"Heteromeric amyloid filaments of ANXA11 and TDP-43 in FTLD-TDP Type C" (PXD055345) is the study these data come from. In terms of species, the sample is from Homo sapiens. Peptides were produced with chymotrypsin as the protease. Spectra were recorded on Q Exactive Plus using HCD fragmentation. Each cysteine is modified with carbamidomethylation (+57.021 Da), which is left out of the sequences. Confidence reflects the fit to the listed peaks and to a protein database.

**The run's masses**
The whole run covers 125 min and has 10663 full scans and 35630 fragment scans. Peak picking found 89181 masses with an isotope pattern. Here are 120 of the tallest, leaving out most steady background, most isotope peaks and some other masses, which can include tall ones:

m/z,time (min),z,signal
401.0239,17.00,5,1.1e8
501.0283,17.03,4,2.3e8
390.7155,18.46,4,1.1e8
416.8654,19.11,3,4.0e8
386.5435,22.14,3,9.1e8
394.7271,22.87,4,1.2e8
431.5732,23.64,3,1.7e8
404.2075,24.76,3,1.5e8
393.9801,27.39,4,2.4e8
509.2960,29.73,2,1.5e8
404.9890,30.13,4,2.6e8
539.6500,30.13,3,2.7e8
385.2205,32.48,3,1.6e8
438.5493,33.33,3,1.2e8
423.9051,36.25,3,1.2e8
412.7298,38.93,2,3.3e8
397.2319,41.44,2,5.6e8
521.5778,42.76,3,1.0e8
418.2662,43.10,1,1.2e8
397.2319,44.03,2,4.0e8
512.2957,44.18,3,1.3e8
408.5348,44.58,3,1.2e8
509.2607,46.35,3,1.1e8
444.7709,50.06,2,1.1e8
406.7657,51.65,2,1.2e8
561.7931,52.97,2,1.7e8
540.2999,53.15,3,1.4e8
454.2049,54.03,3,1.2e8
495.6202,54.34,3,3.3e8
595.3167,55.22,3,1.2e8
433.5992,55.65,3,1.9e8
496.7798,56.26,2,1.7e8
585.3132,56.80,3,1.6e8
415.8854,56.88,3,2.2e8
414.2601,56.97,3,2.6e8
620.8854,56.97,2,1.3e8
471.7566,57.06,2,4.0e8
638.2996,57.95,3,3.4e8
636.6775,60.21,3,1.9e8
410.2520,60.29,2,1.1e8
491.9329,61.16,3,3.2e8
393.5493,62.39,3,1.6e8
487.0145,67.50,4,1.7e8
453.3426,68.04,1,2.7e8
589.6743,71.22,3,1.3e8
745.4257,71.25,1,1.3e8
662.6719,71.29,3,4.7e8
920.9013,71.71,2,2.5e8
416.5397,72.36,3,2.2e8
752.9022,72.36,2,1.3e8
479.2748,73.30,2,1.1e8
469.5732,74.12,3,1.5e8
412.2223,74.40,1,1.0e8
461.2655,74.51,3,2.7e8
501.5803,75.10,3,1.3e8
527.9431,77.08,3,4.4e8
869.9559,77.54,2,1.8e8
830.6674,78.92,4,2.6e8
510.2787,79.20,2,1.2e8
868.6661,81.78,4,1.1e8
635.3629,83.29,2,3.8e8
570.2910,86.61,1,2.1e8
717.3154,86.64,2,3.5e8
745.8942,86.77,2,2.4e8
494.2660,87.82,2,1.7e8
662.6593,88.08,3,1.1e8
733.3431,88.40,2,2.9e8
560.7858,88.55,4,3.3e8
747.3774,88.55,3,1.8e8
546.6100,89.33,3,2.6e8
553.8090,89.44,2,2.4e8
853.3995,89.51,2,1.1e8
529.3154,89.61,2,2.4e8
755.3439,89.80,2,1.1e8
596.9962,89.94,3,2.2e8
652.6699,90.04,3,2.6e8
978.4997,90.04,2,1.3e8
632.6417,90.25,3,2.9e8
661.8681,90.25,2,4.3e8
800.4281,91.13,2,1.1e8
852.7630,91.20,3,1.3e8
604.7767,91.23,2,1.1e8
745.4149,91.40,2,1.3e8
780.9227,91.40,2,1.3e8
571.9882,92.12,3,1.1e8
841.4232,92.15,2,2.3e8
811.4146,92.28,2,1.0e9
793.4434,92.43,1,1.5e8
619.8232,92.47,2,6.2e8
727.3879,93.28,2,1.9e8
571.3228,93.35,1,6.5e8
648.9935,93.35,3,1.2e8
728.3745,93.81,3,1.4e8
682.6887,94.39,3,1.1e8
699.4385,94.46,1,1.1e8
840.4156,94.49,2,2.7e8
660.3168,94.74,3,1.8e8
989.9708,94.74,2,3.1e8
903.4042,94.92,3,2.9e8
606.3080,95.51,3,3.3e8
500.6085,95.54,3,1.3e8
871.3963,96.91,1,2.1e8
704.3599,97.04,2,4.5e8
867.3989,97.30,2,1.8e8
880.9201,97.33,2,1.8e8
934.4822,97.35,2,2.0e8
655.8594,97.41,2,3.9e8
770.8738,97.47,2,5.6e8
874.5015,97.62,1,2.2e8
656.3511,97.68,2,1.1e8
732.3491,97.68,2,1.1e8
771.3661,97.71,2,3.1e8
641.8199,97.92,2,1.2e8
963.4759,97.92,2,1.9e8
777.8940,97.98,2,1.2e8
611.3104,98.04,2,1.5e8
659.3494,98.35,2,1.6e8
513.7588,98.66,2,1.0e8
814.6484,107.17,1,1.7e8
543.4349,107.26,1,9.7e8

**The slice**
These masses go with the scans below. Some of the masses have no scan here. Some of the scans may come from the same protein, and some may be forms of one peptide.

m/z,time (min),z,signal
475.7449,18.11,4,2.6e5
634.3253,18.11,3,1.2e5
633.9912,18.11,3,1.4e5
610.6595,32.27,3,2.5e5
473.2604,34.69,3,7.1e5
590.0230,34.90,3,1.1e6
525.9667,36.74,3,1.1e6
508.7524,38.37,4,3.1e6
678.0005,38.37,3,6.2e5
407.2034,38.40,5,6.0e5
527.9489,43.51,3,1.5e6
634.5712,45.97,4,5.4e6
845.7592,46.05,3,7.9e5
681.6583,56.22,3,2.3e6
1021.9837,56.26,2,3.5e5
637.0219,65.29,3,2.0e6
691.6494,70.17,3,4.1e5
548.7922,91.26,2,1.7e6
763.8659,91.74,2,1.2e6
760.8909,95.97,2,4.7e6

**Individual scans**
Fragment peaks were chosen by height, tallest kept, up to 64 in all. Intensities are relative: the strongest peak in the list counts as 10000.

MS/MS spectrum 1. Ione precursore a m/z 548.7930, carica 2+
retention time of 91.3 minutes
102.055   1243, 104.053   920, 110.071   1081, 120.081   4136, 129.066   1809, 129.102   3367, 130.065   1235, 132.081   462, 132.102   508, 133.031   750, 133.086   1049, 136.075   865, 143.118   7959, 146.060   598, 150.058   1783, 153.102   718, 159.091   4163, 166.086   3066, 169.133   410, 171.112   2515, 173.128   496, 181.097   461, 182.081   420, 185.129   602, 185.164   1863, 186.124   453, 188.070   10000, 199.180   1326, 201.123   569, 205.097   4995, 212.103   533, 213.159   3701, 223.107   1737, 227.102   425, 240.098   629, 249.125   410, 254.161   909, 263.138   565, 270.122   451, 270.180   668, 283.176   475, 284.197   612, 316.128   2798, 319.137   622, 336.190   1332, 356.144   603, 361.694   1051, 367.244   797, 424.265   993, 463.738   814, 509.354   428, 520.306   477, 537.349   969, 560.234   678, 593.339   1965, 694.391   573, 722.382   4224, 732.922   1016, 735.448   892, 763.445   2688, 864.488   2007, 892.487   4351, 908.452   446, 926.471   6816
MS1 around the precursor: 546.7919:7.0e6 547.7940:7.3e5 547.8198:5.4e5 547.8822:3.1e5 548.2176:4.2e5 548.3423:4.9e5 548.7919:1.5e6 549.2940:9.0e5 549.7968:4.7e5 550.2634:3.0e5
Peak annotations: y1 +W at 205.097; y4 +PEE at 560.234; y7 +PRL at 926.471; y7^2 at 463.738; b2 +GL at 171.112; b4 +PR at 424.265; b5 +L at 537.349; b7 +PE at 763.445; b8 +E at 892.487; y2-H2O at 316.128; y7-H2O at 908.452; b2-H2O at 153.102; a2 at 143.118; a5 at 509.354; a7 at 735.448; a8 at 864.488; internal PEE at 356.144; internal LPR at 367.244; internal PRLPE at 593.339; internal PRLPEE at 722.382; imm. E at 102.055; imm. W at 159.091
Candidate sequences:
1. GLPRLPEEW 0.99

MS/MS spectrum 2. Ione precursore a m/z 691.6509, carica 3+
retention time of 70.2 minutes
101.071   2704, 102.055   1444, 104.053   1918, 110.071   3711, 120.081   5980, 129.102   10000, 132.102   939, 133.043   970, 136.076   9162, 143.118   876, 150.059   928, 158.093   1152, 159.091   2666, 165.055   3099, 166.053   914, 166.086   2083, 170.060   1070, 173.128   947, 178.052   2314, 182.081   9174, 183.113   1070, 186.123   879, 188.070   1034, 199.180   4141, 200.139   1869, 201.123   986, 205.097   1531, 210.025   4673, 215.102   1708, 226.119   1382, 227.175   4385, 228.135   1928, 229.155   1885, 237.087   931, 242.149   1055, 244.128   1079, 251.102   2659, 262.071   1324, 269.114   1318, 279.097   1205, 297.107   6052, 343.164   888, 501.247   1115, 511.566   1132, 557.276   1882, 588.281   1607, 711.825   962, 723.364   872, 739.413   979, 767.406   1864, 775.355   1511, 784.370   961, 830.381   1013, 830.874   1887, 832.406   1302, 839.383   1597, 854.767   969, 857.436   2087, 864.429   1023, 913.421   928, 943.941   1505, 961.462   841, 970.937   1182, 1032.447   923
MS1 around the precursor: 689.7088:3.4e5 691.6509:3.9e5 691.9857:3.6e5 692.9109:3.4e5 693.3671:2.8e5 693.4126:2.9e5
Peak annotations: y1 +Y at 182.081; y2 +D at 297.107; y7 at 913.421; y16^2 at 943.941; b4 at 501.247; b5 +S at 588.281; b6^2 +P at 343.164; b9 +DMT at 1032.447; b13^2 at 775.355; b14^2 +Q at 839.383; y2-H2O at 279.097; b14-H2O^2 at 830.381; b14-NH3^2 at 830.874; imm. Q at 101.071; imm. E at 102.055; imm. M at 104.053; imm. F at 120.081; imm. Y at 136.076; imm. W at 159.091
Candidate sequences:
1. WGKESPDMTKNFQQVDY 0.99

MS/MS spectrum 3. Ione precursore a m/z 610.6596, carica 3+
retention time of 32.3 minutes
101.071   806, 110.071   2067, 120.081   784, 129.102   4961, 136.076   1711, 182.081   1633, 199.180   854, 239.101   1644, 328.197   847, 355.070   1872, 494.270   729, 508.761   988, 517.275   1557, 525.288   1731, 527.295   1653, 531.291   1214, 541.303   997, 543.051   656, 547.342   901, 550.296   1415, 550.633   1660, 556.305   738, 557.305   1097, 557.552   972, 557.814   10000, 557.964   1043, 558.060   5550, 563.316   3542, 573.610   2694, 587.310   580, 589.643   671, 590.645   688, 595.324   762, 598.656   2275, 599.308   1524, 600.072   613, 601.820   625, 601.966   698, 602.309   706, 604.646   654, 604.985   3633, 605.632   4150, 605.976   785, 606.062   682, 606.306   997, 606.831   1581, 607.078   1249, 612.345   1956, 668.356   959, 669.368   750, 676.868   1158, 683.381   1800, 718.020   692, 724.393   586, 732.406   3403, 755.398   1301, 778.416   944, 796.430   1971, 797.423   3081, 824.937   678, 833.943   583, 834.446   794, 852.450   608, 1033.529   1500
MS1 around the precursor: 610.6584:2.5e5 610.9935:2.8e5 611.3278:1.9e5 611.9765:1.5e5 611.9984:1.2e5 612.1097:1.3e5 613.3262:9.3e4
Peak annotations: y1 +Y at 182.081; y2 +G at 239.101; y9 at 1033.529; y9^2 at 517.275; b5 at 612.345; b6 +A at 683.381; b7 +N at 797.423; b12^2 at 668.356; b13^2 +K at 732.406; b14^2 +Q at 796.430; b15^2 +G at 824.937; y9-NH3^2 at 508.761; b5-NH3 at 595.324; a2 at 199.180; precursor-H2O^3 at 604.646; precursor-NH3^3 at 604.985; imm. Q at 101.071; imm. Y at 136.076
Candidate sequences:
1. LLRNDANPGIRDKQGY 0.90

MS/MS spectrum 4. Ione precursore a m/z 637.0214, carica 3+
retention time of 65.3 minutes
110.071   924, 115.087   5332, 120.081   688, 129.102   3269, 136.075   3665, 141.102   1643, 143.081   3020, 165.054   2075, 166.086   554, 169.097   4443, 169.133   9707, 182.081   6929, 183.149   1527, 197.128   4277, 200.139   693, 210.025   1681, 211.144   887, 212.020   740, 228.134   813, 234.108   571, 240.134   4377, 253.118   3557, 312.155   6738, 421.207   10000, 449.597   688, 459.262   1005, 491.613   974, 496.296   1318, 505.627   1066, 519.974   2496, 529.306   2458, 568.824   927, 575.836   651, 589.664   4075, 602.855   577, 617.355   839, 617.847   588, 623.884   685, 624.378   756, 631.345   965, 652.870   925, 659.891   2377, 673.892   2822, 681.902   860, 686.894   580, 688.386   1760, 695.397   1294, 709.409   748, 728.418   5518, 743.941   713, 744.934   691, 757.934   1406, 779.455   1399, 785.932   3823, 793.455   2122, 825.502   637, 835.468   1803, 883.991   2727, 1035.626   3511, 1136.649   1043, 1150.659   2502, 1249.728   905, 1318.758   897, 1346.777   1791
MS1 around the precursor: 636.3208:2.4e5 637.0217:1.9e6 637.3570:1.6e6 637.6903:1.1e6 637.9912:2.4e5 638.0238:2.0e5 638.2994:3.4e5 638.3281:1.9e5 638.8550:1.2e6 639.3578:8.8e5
Peak annotations: y1 +Y at 182.081; y2 +A at 253.118; y4 +PA at 421.207; y6 +PI at 631.345; y13^2 at 728.418; y14^2 +D at 785.932; y15^2 +V at 835.468; y16^2 +P at 883.991; y16^3 at 589.664; b2 +AA at 143.081; b3 +P at 240.134; b11 at 1150.659; b11^2 at 575.836; b13^2 +QP at 688.386; b14^2 +I at 744.934; b15^2 +P at 793.455; a2 at 115.087; internal AP-CO at 141.102; internal AP at 169.097; internal PV-CO at 169.133; internal PI-CO at 183.149; internal PV at 197.128; internal PI at 211.144; internal PVD at 312.155; imm. Y at 136.075
Candidate sequences:
1. AAPVDPTLRTKQPIPAAY 0.99

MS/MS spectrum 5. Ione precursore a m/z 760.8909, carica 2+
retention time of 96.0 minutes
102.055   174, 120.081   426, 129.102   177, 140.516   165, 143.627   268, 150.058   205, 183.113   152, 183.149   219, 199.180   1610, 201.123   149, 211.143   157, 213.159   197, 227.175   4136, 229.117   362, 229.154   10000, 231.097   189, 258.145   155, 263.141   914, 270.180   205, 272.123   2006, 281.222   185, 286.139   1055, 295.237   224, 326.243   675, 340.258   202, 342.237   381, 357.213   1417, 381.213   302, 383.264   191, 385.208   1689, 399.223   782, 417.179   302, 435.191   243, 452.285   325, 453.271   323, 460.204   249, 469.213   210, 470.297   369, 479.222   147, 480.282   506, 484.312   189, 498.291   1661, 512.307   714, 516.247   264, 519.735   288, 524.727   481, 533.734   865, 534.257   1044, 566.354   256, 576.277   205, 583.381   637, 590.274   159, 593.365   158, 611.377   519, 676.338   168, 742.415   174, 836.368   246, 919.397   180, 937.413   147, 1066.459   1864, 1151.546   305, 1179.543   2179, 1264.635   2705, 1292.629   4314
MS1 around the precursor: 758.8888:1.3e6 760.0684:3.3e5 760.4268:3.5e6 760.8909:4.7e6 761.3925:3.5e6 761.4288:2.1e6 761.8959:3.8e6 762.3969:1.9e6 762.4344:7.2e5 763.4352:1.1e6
Peak annotations: y2 +PL at 229.154; y3 +L at 342.237; b6 at 676.338; b7 +C at 836.368; b8 +T at 937.413; b8^2 at 469.213; b9 +E at 1066.459; b9^2 at 533.734; b10 +L at 1179.543; b10^2 at 590.274; b11 +L at 1292.629; y2-H2O at 211.143; y5-H2O at 566.354; b8-H2O^2 at 460.204; b9-H2O^2 at 524.727; a10 at 1151.546; a11 at 1264.635; internal LL-CO at 199.180; internal LL at 227.175; internal TE at 231.097; internal ELLP at 453.271; imm. E at 102.055; imm. F at 120.081
Candidate sequences:
1. FGTRDVCTELLPL 0.99

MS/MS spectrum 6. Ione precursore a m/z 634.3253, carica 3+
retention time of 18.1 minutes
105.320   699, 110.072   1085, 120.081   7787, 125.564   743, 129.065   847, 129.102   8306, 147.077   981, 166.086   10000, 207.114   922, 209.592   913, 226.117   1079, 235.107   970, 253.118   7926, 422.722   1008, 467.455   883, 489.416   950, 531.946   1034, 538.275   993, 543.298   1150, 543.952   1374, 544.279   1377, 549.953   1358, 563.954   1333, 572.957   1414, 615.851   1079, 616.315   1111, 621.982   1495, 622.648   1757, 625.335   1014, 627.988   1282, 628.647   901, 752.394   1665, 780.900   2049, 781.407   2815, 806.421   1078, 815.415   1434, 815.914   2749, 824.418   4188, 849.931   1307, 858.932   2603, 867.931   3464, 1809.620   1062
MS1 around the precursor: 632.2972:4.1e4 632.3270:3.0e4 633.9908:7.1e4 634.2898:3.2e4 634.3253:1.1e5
Peak annotations: y1 +F at 166.086; y2 +S at 253.118; b12^2 at 615.851; b15^2 +ASD at 752.394; b16^2 +G at 780.900; b17^2 +S at 824.418; b18^2 +S at 867.931; y2-H2O at 235.107; b2-NH3 at 226.117; b17-H2O^2 at 815.415; b17-NH3^2 at 815.914; b18-H2O^2 at 858.932; precursor-H2O^3 at 627.988; imm. F at 120.081; b16^2 13C at 781.407
Candidate sequences:
1. KNTKKMGVGKASASDGSSF via the M+1 peak 0.90

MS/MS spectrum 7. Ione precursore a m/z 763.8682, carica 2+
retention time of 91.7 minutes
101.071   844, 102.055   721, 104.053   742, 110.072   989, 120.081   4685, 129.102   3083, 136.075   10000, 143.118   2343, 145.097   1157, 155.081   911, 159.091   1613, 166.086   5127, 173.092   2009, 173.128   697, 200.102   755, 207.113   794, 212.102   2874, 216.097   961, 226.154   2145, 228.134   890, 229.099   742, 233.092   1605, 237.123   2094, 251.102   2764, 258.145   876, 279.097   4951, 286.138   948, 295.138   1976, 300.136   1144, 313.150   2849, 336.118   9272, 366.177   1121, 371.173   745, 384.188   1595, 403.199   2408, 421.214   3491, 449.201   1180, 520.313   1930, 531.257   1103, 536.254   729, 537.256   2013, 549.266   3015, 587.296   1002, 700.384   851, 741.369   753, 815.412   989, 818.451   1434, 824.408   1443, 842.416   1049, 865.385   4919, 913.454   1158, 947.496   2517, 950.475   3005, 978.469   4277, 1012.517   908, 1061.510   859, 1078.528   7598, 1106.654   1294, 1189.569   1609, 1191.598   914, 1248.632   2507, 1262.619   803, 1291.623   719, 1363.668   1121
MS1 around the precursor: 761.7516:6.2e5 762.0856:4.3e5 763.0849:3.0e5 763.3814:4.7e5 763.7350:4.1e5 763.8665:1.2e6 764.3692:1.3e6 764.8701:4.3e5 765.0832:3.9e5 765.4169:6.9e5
Peak annotations: y1 +F at 166.086; y2 +A at 237.123; y5 +PNT at 549.266; y7 +RI at 818.451; y8 +E at 947.496; y9 +M at 1078.528; y11 +GI at 1248.632; y12 +D at 1363.668; b2 +YD at 279.097; b3 +G at 336.118; b4 +I at 449.201; b7 +MER at 865.385; b8 +I at 978.469; b10 +PN at 1189.569; y5-H2O at 531.257; y9-NH3 at 1061.510; a2 at 251.102; a8 at 950.475; internal TA-CO at 145.097; internal TA-H2O at 155.081; internal TA at 173.092; internal PN at 212.102; internal NT at 216.097; internal DGI at 286.138; internal PNT-H2O at 295.138; internal PNT at 313.150; internal PNTA at 384.188; imm. E at 102.055; imm. M at 104.053; imm. F at 120.081; imm. Y at 136.075
Candidate sequences:
1. YDGIMERIPNTAF 0.99

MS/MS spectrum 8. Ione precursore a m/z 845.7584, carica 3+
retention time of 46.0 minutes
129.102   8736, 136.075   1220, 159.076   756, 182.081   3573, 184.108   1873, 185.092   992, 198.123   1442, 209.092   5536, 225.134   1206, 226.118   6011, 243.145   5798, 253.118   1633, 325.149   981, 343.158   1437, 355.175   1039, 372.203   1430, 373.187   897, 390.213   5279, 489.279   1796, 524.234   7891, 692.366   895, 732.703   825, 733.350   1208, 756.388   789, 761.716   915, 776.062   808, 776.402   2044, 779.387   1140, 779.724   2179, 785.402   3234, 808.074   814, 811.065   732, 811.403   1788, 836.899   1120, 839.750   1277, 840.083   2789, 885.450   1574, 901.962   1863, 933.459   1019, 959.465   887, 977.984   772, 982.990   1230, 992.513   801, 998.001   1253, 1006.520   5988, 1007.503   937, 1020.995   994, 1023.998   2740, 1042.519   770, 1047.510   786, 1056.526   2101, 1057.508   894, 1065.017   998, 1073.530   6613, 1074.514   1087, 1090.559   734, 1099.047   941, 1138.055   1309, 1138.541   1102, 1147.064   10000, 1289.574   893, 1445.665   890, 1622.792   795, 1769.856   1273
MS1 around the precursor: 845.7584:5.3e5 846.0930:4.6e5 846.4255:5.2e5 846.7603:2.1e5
Peak annotations: y1 +Y at 182.081; y2 +A at 253.118; y5 +PSS at 524.234; y16^2 at 901.962; y17^2 +D at 959.465; y18^2 +E at 1023.998; y19^2 +V at 1073.530; y20^2 +F at 1147.064; b2 +NK at 243.145; b3 +F at 390.213; b4 +V at 489.279; b6 +ED at 733.350; b12^2 at 692.366; b17^2 at 1006.520; y19-NH3^2 at 1065.017; y20-H2O^2 at 1138.055; y20-NH3^2 at 1138.541; b2-H2O at 225.134; b2-NH3 at 226.118; b3-H2O at 372.203; b3-NH3 at 373.187; b17-NH3^2 at 998.001; precursor-H2O^3 at 839.750; precursor-NH3^3 at 840.083; internal SA at 159.076; internal PS at 185.092; internal PSSA at 343.158; imm. Y at 136.075
Candidate sequences:
1. NKFVEDTKKGVHQKEGWPSSAY 0.99

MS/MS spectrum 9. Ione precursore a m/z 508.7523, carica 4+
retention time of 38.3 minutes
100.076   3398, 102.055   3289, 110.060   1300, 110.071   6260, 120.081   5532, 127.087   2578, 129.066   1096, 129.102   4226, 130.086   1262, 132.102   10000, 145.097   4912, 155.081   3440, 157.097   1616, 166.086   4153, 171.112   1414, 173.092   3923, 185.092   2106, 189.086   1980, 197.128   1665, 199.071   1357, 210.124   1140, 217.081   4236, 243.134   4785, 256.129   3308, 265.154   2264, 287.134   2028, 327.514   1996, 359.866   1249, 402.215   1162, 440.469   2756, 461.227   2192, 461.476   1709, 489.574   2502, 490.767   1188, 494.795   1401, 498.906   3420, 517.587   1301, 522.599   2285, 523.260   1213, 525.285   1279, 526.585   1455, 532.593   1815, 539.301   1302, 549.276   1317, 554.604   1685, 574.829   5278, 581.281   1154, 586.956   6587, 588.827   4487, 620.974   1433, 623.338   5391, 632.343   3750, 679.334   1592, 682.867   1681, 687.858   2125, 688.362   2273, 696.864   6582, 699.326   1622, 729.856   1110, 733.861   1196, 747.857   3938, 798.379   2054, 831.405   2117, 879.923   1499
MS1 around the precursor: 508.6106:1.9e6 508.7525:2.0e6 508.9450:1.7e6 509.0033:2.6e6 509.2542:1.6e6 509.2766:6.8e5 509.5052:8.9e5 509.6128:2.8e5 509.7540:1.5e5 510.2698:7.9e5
Peak annotations: y1 +F at 166.086; y2 +V at 265.154; y3 +H at 402.215; y4 +F at 549.276; y14^2 at 831.405; y14^3 at 554.604; y15^2 +P at 879.923; y15^3 at 586.956; y15^4 at 440.469; b2 +AT at 173.092; b2-H2O at 155.081; b3-H2O at 256.129; a2 at 145.097; imm. H at 110.071; imm. F at 120.081
Candidate sequences:
1. ATTPSSQKKDTSNHFHVF 0.90

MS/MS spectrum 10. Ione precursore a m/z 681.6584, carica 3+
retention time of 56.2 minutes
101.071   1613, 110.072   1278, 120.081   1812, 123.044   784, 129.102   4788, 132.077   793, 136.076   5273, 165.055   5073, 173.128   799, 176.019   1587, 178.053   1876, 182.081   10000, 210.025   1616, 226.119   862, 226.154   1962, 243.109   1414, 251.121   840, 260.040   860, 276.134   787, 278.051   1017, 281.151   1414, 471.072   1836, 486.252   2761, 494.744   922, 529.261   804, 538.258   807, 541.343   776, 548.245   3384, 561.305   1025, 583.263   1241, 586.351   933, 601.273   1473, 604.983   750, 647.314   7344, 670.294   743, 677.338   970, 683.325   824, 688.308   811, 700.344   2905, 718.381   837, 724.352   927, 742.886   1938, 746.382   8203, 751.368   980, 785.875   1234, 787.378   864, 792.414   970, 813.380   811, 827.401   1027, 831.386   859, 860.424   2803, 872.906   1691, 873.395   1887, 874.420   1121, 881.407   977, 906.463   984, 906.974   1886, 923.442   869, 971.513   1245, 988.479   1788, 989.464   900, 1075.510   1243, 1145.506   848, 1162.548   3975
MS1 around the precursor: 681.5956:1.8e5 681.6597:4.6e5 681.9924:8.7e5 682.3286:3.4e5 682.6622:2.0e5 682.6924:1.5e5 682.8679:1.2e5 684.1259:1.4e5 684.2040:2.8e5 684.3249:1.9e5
Peak annotations: y1 +Y at 182.081; y2 +V at 281.151; y7 at 881.407; b4 at 548.245; b5 +V at 647.314; b6 +V at 746.382; b7 +N at 860.424; b8 +Q at 988.479; b8^2 at 494.744; b9 +S at 1075.510; b9^2 at 538.258; b10 +S at 1162.548; b13^2 +PKN at 751.368; b14^2 +C at 831.386; y10-H2O^2 at 583.263; b9-H2O^2 at 529.261; b10-NH3 at 1145.506; b15-H2O^2 at 872.906; b15-NH3^2 at 873.395; a6 at 718.381; internal PK at 226.154; internal NQ at 243.109; internal PKNCT at 601.273; internal PKNCTV at 700.344; imm. Q at 101.071; imm. F at 120.081; imm. Y at 136.076
Candidate sequences:
1. RFEDVVNQSSPKNCTVY 0.99

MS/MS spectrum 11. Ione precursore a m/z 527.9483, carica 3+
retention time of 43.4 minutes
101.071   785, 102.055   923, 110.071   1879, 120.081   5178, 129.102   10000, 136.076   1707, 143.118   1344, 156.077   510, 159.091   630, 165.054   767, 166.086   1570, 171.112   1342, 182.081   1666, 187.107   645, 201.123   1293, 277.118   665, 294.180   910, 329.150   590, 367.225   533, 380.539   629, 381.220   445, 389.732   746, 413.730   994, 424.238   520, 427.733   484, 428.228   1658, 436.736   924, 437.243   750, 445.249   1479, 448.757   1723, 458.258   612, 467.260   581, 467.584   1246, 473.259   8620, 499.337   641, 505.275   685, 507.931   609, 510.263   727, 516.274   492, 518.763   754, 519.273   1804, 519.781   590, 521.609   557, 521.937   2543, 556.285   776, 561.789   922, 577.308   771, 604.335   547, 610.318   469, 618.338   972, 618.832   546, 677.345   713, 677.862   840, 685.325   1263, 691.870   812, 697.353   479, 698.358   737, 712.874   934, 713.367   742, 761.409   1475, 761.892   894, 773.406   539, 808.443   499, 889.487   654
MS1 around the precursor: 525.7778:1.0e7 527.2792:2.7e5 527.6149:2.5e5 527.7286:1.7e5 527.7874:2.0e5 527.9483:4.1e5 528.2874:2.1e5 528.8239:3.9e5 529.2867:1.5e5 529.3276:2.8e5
Peak annotations: y1 +Y at 182.081; y2 +F at 329.150; y7^2 at 448.757; y9^2 +QE at 577.308; y11^2 +AE at 677.345; y12^2 +A at 712.874; b4 at 428.228; b5 +Q at 556.285; b6 +E at 685.325; y6-NH3 at 808.443; b10-NH3^2 at 561.789; b11-NH3^2 at 618.338; b12-NH3^2 at 691.870; precursor-H2O^3 at 521.609; precursor-NH3^3 at 521.937; imm. Q at 101.071; imm. E at 102.055; imm. F at 120.081; imm. Y at 136.076
Candidate sequences:
1. RAAEQEAARRIFY via the M+1 peak 0.99

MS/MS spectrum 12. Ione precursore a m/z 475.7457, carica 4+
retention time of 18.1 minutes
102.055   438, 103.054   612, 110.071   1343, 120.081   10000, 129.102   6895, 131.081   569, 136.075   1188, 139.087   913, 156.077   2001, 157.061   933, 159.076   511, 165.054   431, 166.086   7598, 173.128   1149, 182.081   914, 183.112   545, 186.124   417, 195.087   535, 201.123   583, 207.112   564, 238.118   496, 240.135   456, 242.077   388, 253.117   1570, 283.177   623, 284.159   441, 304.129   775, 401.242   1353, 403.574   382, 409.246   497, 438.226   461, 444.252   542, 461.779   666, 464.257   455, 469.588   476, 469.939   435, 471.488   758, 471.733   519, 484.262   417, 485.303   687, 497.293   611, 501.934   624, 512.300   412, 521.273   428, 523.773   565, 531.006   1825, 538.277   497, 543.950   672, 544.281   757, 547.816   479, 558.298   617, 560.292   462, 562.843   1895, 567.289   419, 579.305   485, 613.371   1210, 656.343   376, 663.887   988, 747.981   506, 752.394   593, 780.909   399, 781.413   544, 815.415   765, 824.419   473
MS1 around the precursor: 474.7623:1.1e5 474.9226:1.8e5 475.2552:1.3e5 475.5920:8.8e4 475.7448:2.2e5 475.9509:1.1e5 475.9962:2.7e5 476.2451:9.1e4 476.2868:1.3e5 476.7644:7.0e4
Peak annotations: y1 +F at 166.086; y2 +S at 253.117; b8^2 at 444.252; b15^2 at 752.394; b15^3 at 501.934; b16^2 +G at 780.909; b17^2 +S at 824.419; b9-NH3^2 at 464.257; b17-H2O^2 at 815.415; precursor-NH3^4 at 471.488; imm. F at 120.081; b16^2 13C at 781.413
Candidate sequences:
1. KNTKKMGVGKASASDGSSF 0.90

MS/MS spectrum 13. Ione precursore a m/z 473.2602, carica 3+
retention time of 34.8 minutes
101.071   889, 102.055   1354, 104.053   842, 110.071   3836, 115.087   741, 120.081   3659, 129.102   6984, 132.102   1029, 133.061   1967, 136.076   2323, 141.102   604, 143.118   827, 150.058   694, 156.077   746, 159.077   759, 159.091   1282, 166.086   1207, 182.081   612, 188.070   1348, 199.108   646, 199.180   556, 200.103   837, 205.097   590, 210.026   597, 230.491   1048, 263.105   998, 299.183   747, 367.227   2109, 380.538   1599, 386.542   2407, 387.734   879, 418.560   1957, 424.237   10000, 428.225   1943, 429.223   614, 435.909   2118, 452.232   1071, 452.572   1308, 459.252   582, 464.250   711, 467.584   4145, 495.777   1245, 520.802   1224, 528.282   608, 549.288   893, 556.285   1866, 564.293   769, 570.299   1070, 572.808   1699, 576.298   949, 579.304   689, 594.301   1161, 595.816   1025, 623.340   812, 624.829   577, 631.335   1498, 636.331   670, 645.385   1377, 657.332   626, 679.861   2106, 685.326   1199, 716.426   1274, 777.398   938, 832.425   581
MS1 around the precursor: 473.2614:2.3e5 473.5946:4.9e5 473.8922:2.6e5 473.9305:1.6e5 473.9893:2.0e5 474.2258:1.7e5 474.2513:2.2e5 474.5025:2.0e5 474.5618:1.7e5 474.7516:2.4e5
Peak annotations: y1 +F at 166.086; y6^2 at 367.227; y8^2 +QE at 495.777; y10^2 +AE at 595.816; y11^2 +A at 631.335; b3 +RAA at 299.183; b4 +E at 428.225; b5 +Q at 556.285; b6 +E at 685.326; b10^2 at 570.299; y5-NH3 at 645.385; y6-NH3 at 716.426; a6 at 657.332; precursor-NH3^3 at 467.584; imm. Q at 101.071; imm. E at 102.055; imm. F at 120.081
Candidate sequences:
1. RAAEQEAARRIF 0.99

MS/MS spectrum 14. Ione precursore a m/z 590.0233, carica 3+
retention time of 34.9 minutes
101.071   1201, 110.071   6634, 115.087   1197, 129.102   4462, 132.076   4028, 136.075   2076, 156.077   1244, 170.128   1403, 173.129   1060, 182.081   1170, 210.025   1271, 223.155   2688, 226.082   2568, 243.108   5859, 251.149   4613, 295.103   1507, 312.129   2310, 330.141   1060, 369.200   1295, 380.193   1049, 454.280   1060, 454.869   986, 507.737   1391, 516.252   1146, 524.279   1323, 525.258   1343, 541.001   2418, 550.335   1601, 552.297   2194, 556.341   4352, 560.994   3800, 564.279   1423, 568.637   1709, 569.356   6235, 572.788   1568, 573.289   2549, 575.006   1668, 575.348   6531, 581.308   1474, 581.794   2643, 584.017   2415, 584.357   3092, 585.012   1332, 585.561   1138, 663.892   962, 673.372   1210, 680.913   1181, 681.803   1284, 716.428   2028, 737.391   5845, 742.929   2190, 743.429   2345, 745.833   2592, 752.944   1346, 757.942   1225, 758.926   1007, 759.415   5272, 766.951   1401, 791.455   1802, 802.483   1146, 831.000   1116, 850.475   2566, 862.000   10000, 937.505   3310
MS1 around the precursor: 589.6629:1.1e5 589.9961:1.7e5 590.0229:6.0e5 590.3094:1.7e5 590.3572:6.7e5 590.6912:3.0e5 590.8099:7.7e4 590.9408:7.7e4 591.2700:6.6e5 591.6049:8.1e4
Peak annotations: no ion series assigned
Candidate sequences: no peptide assigned

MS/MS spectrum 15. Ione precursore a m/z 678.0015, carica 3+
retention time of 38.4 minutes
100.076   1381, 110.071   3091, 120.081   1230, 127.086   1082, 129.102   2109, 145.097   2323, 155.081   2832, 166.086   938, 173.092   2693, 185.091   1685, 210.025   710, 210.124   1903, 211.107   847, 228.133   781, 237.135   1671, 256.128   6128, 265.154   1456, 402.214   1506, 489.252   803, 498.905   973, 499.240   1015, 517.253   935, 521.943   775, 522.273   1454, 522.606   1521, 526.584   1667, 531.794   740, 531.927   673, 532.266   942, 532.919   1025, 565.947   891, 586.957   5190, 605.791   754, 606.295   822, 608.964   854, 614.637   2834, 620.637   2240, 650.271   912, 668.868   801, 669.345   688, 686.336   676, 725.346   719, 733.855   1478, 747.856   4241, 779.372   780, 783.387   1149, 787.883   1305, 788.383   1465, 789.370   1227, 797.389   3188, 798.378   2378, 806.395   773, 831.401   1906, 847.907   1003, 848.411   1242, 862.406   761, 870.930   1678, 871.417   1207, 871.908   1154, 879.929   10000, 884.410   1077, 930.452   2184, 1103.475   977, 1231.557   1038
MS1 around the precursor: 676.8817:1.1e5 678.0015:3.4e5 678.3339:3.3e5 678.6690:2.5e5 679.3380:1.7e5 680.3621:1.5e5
The same neutral mass as scan 9, in a different charge state and at about the same time. Shared peaks include scan 9's b2, y1, y2, y3, y14^2, y15^2 and y15^3.
Peak annotations: y1 +F at 166.086; y2 +V at 265.154; y3 +H at 402.214; y5 +HF at 686.336; y9 at 1103.475; y13^2 at 787.883; y14^2 +S at 831.401; y15^2 +P at 879.929; y15^3 at 586.957; y16^2 +T at 930.452; y16^3 at 620.637; b2 +AT at 173.092; b16^2 at 884.410; y13-NH3^2 at 779.372; y15-H2O^2 at 870.930; y15-NH3^2 at 871.417; b2-H2O at 155.081; b3-H2O at 256.128; b8-H2O at 783.387; b14-NH3^2 at 733.855; a2 at 145.097; internal PS at 185.091; internal HV at 237.135; imm. H at 110.071; imm. F at 120.081; y13^2 13C at 788.383
Candidate sequences:
1. ATTPSSQKKDTSNHFHVF 0.99

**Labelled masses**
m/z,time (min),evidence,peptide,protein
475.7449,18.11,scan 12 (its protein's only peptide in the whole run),KNTKKMGVGKASASDGSSF,GLIPR2 (rests on one peptide)
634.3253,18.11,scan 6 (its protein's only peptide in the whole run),KNTKKMGVGKASASDGSSF via the M+1 peak,GLIPR2 (rests on one peptide)
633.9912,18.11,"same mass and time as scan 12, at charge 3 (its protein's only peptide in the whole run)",KNTKKMGVGKASASDGSSF,GLIPR2 (rests on one peptide)
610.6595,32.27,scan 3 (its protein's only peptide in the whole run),LLRNDANPGIRDKQGY,ANKRD28 (rests on one peptide)
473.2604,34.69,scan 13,RAAEQEAARRIF,NAT8L
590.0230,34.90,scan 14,unknown,-
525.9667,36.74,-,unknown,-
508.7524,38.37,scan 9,ATTPSSQKKDTSNHFHVF,TIAL1
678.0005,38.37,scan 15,ATTPSSQKKDTSNHFHVF,TIAL1
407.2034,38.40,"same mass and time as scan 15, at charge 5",ATTPSSQKKDTSNHFHVF,TIAL1
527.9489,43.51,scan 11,RAAEQEAARRIFY via the M+1 peak,NAT8L
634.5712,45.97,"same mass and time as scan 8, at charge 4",NKFVEDTKKGVHQKEGWPSSAY,CBR1
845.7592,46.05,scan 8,NKFVEDTKKGVHQKEGWPSSAY,CBR1
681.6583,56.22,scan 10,RFEDVVNQSSPKNCTVY,TIAL1
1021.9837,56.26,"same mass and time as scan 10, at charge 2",RFEDVVNQSSPKNCTVY,TIAL1
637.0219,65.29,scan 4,AAPVDPTLRTKQPIPAAY,CDC73
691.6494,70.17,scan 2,WGKESPDMTKNFQQVDY,TIAL1
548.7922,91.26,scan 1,GLPRLPEEW,HSPB1
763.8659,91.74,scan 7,YDGIMERIPNTAF,NAT8L
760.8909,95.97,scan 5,FGTRDVCTELLPL,CBR1

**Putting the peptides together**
- Scans 2, 9, 10 and 15: 3 peptides of Nucleolysin TIAR (TIAL1, Q01085). These scans cover residues 83-100, 192-208 and 274-290 of its 375 residues.
- Scans 5 and 8: 2 peptides of Carbonyl reductase [NADPH] 1 (CBR1, P16152). These scans cover residues 116-128 and 173-194 of its 277 residues.
- Scans 7, 11 and 13: 3 peptides of N-acetylaspartate synthetase (NAT8L, Q8N9F0). These scans cover residues 84-108 of its 302 residues.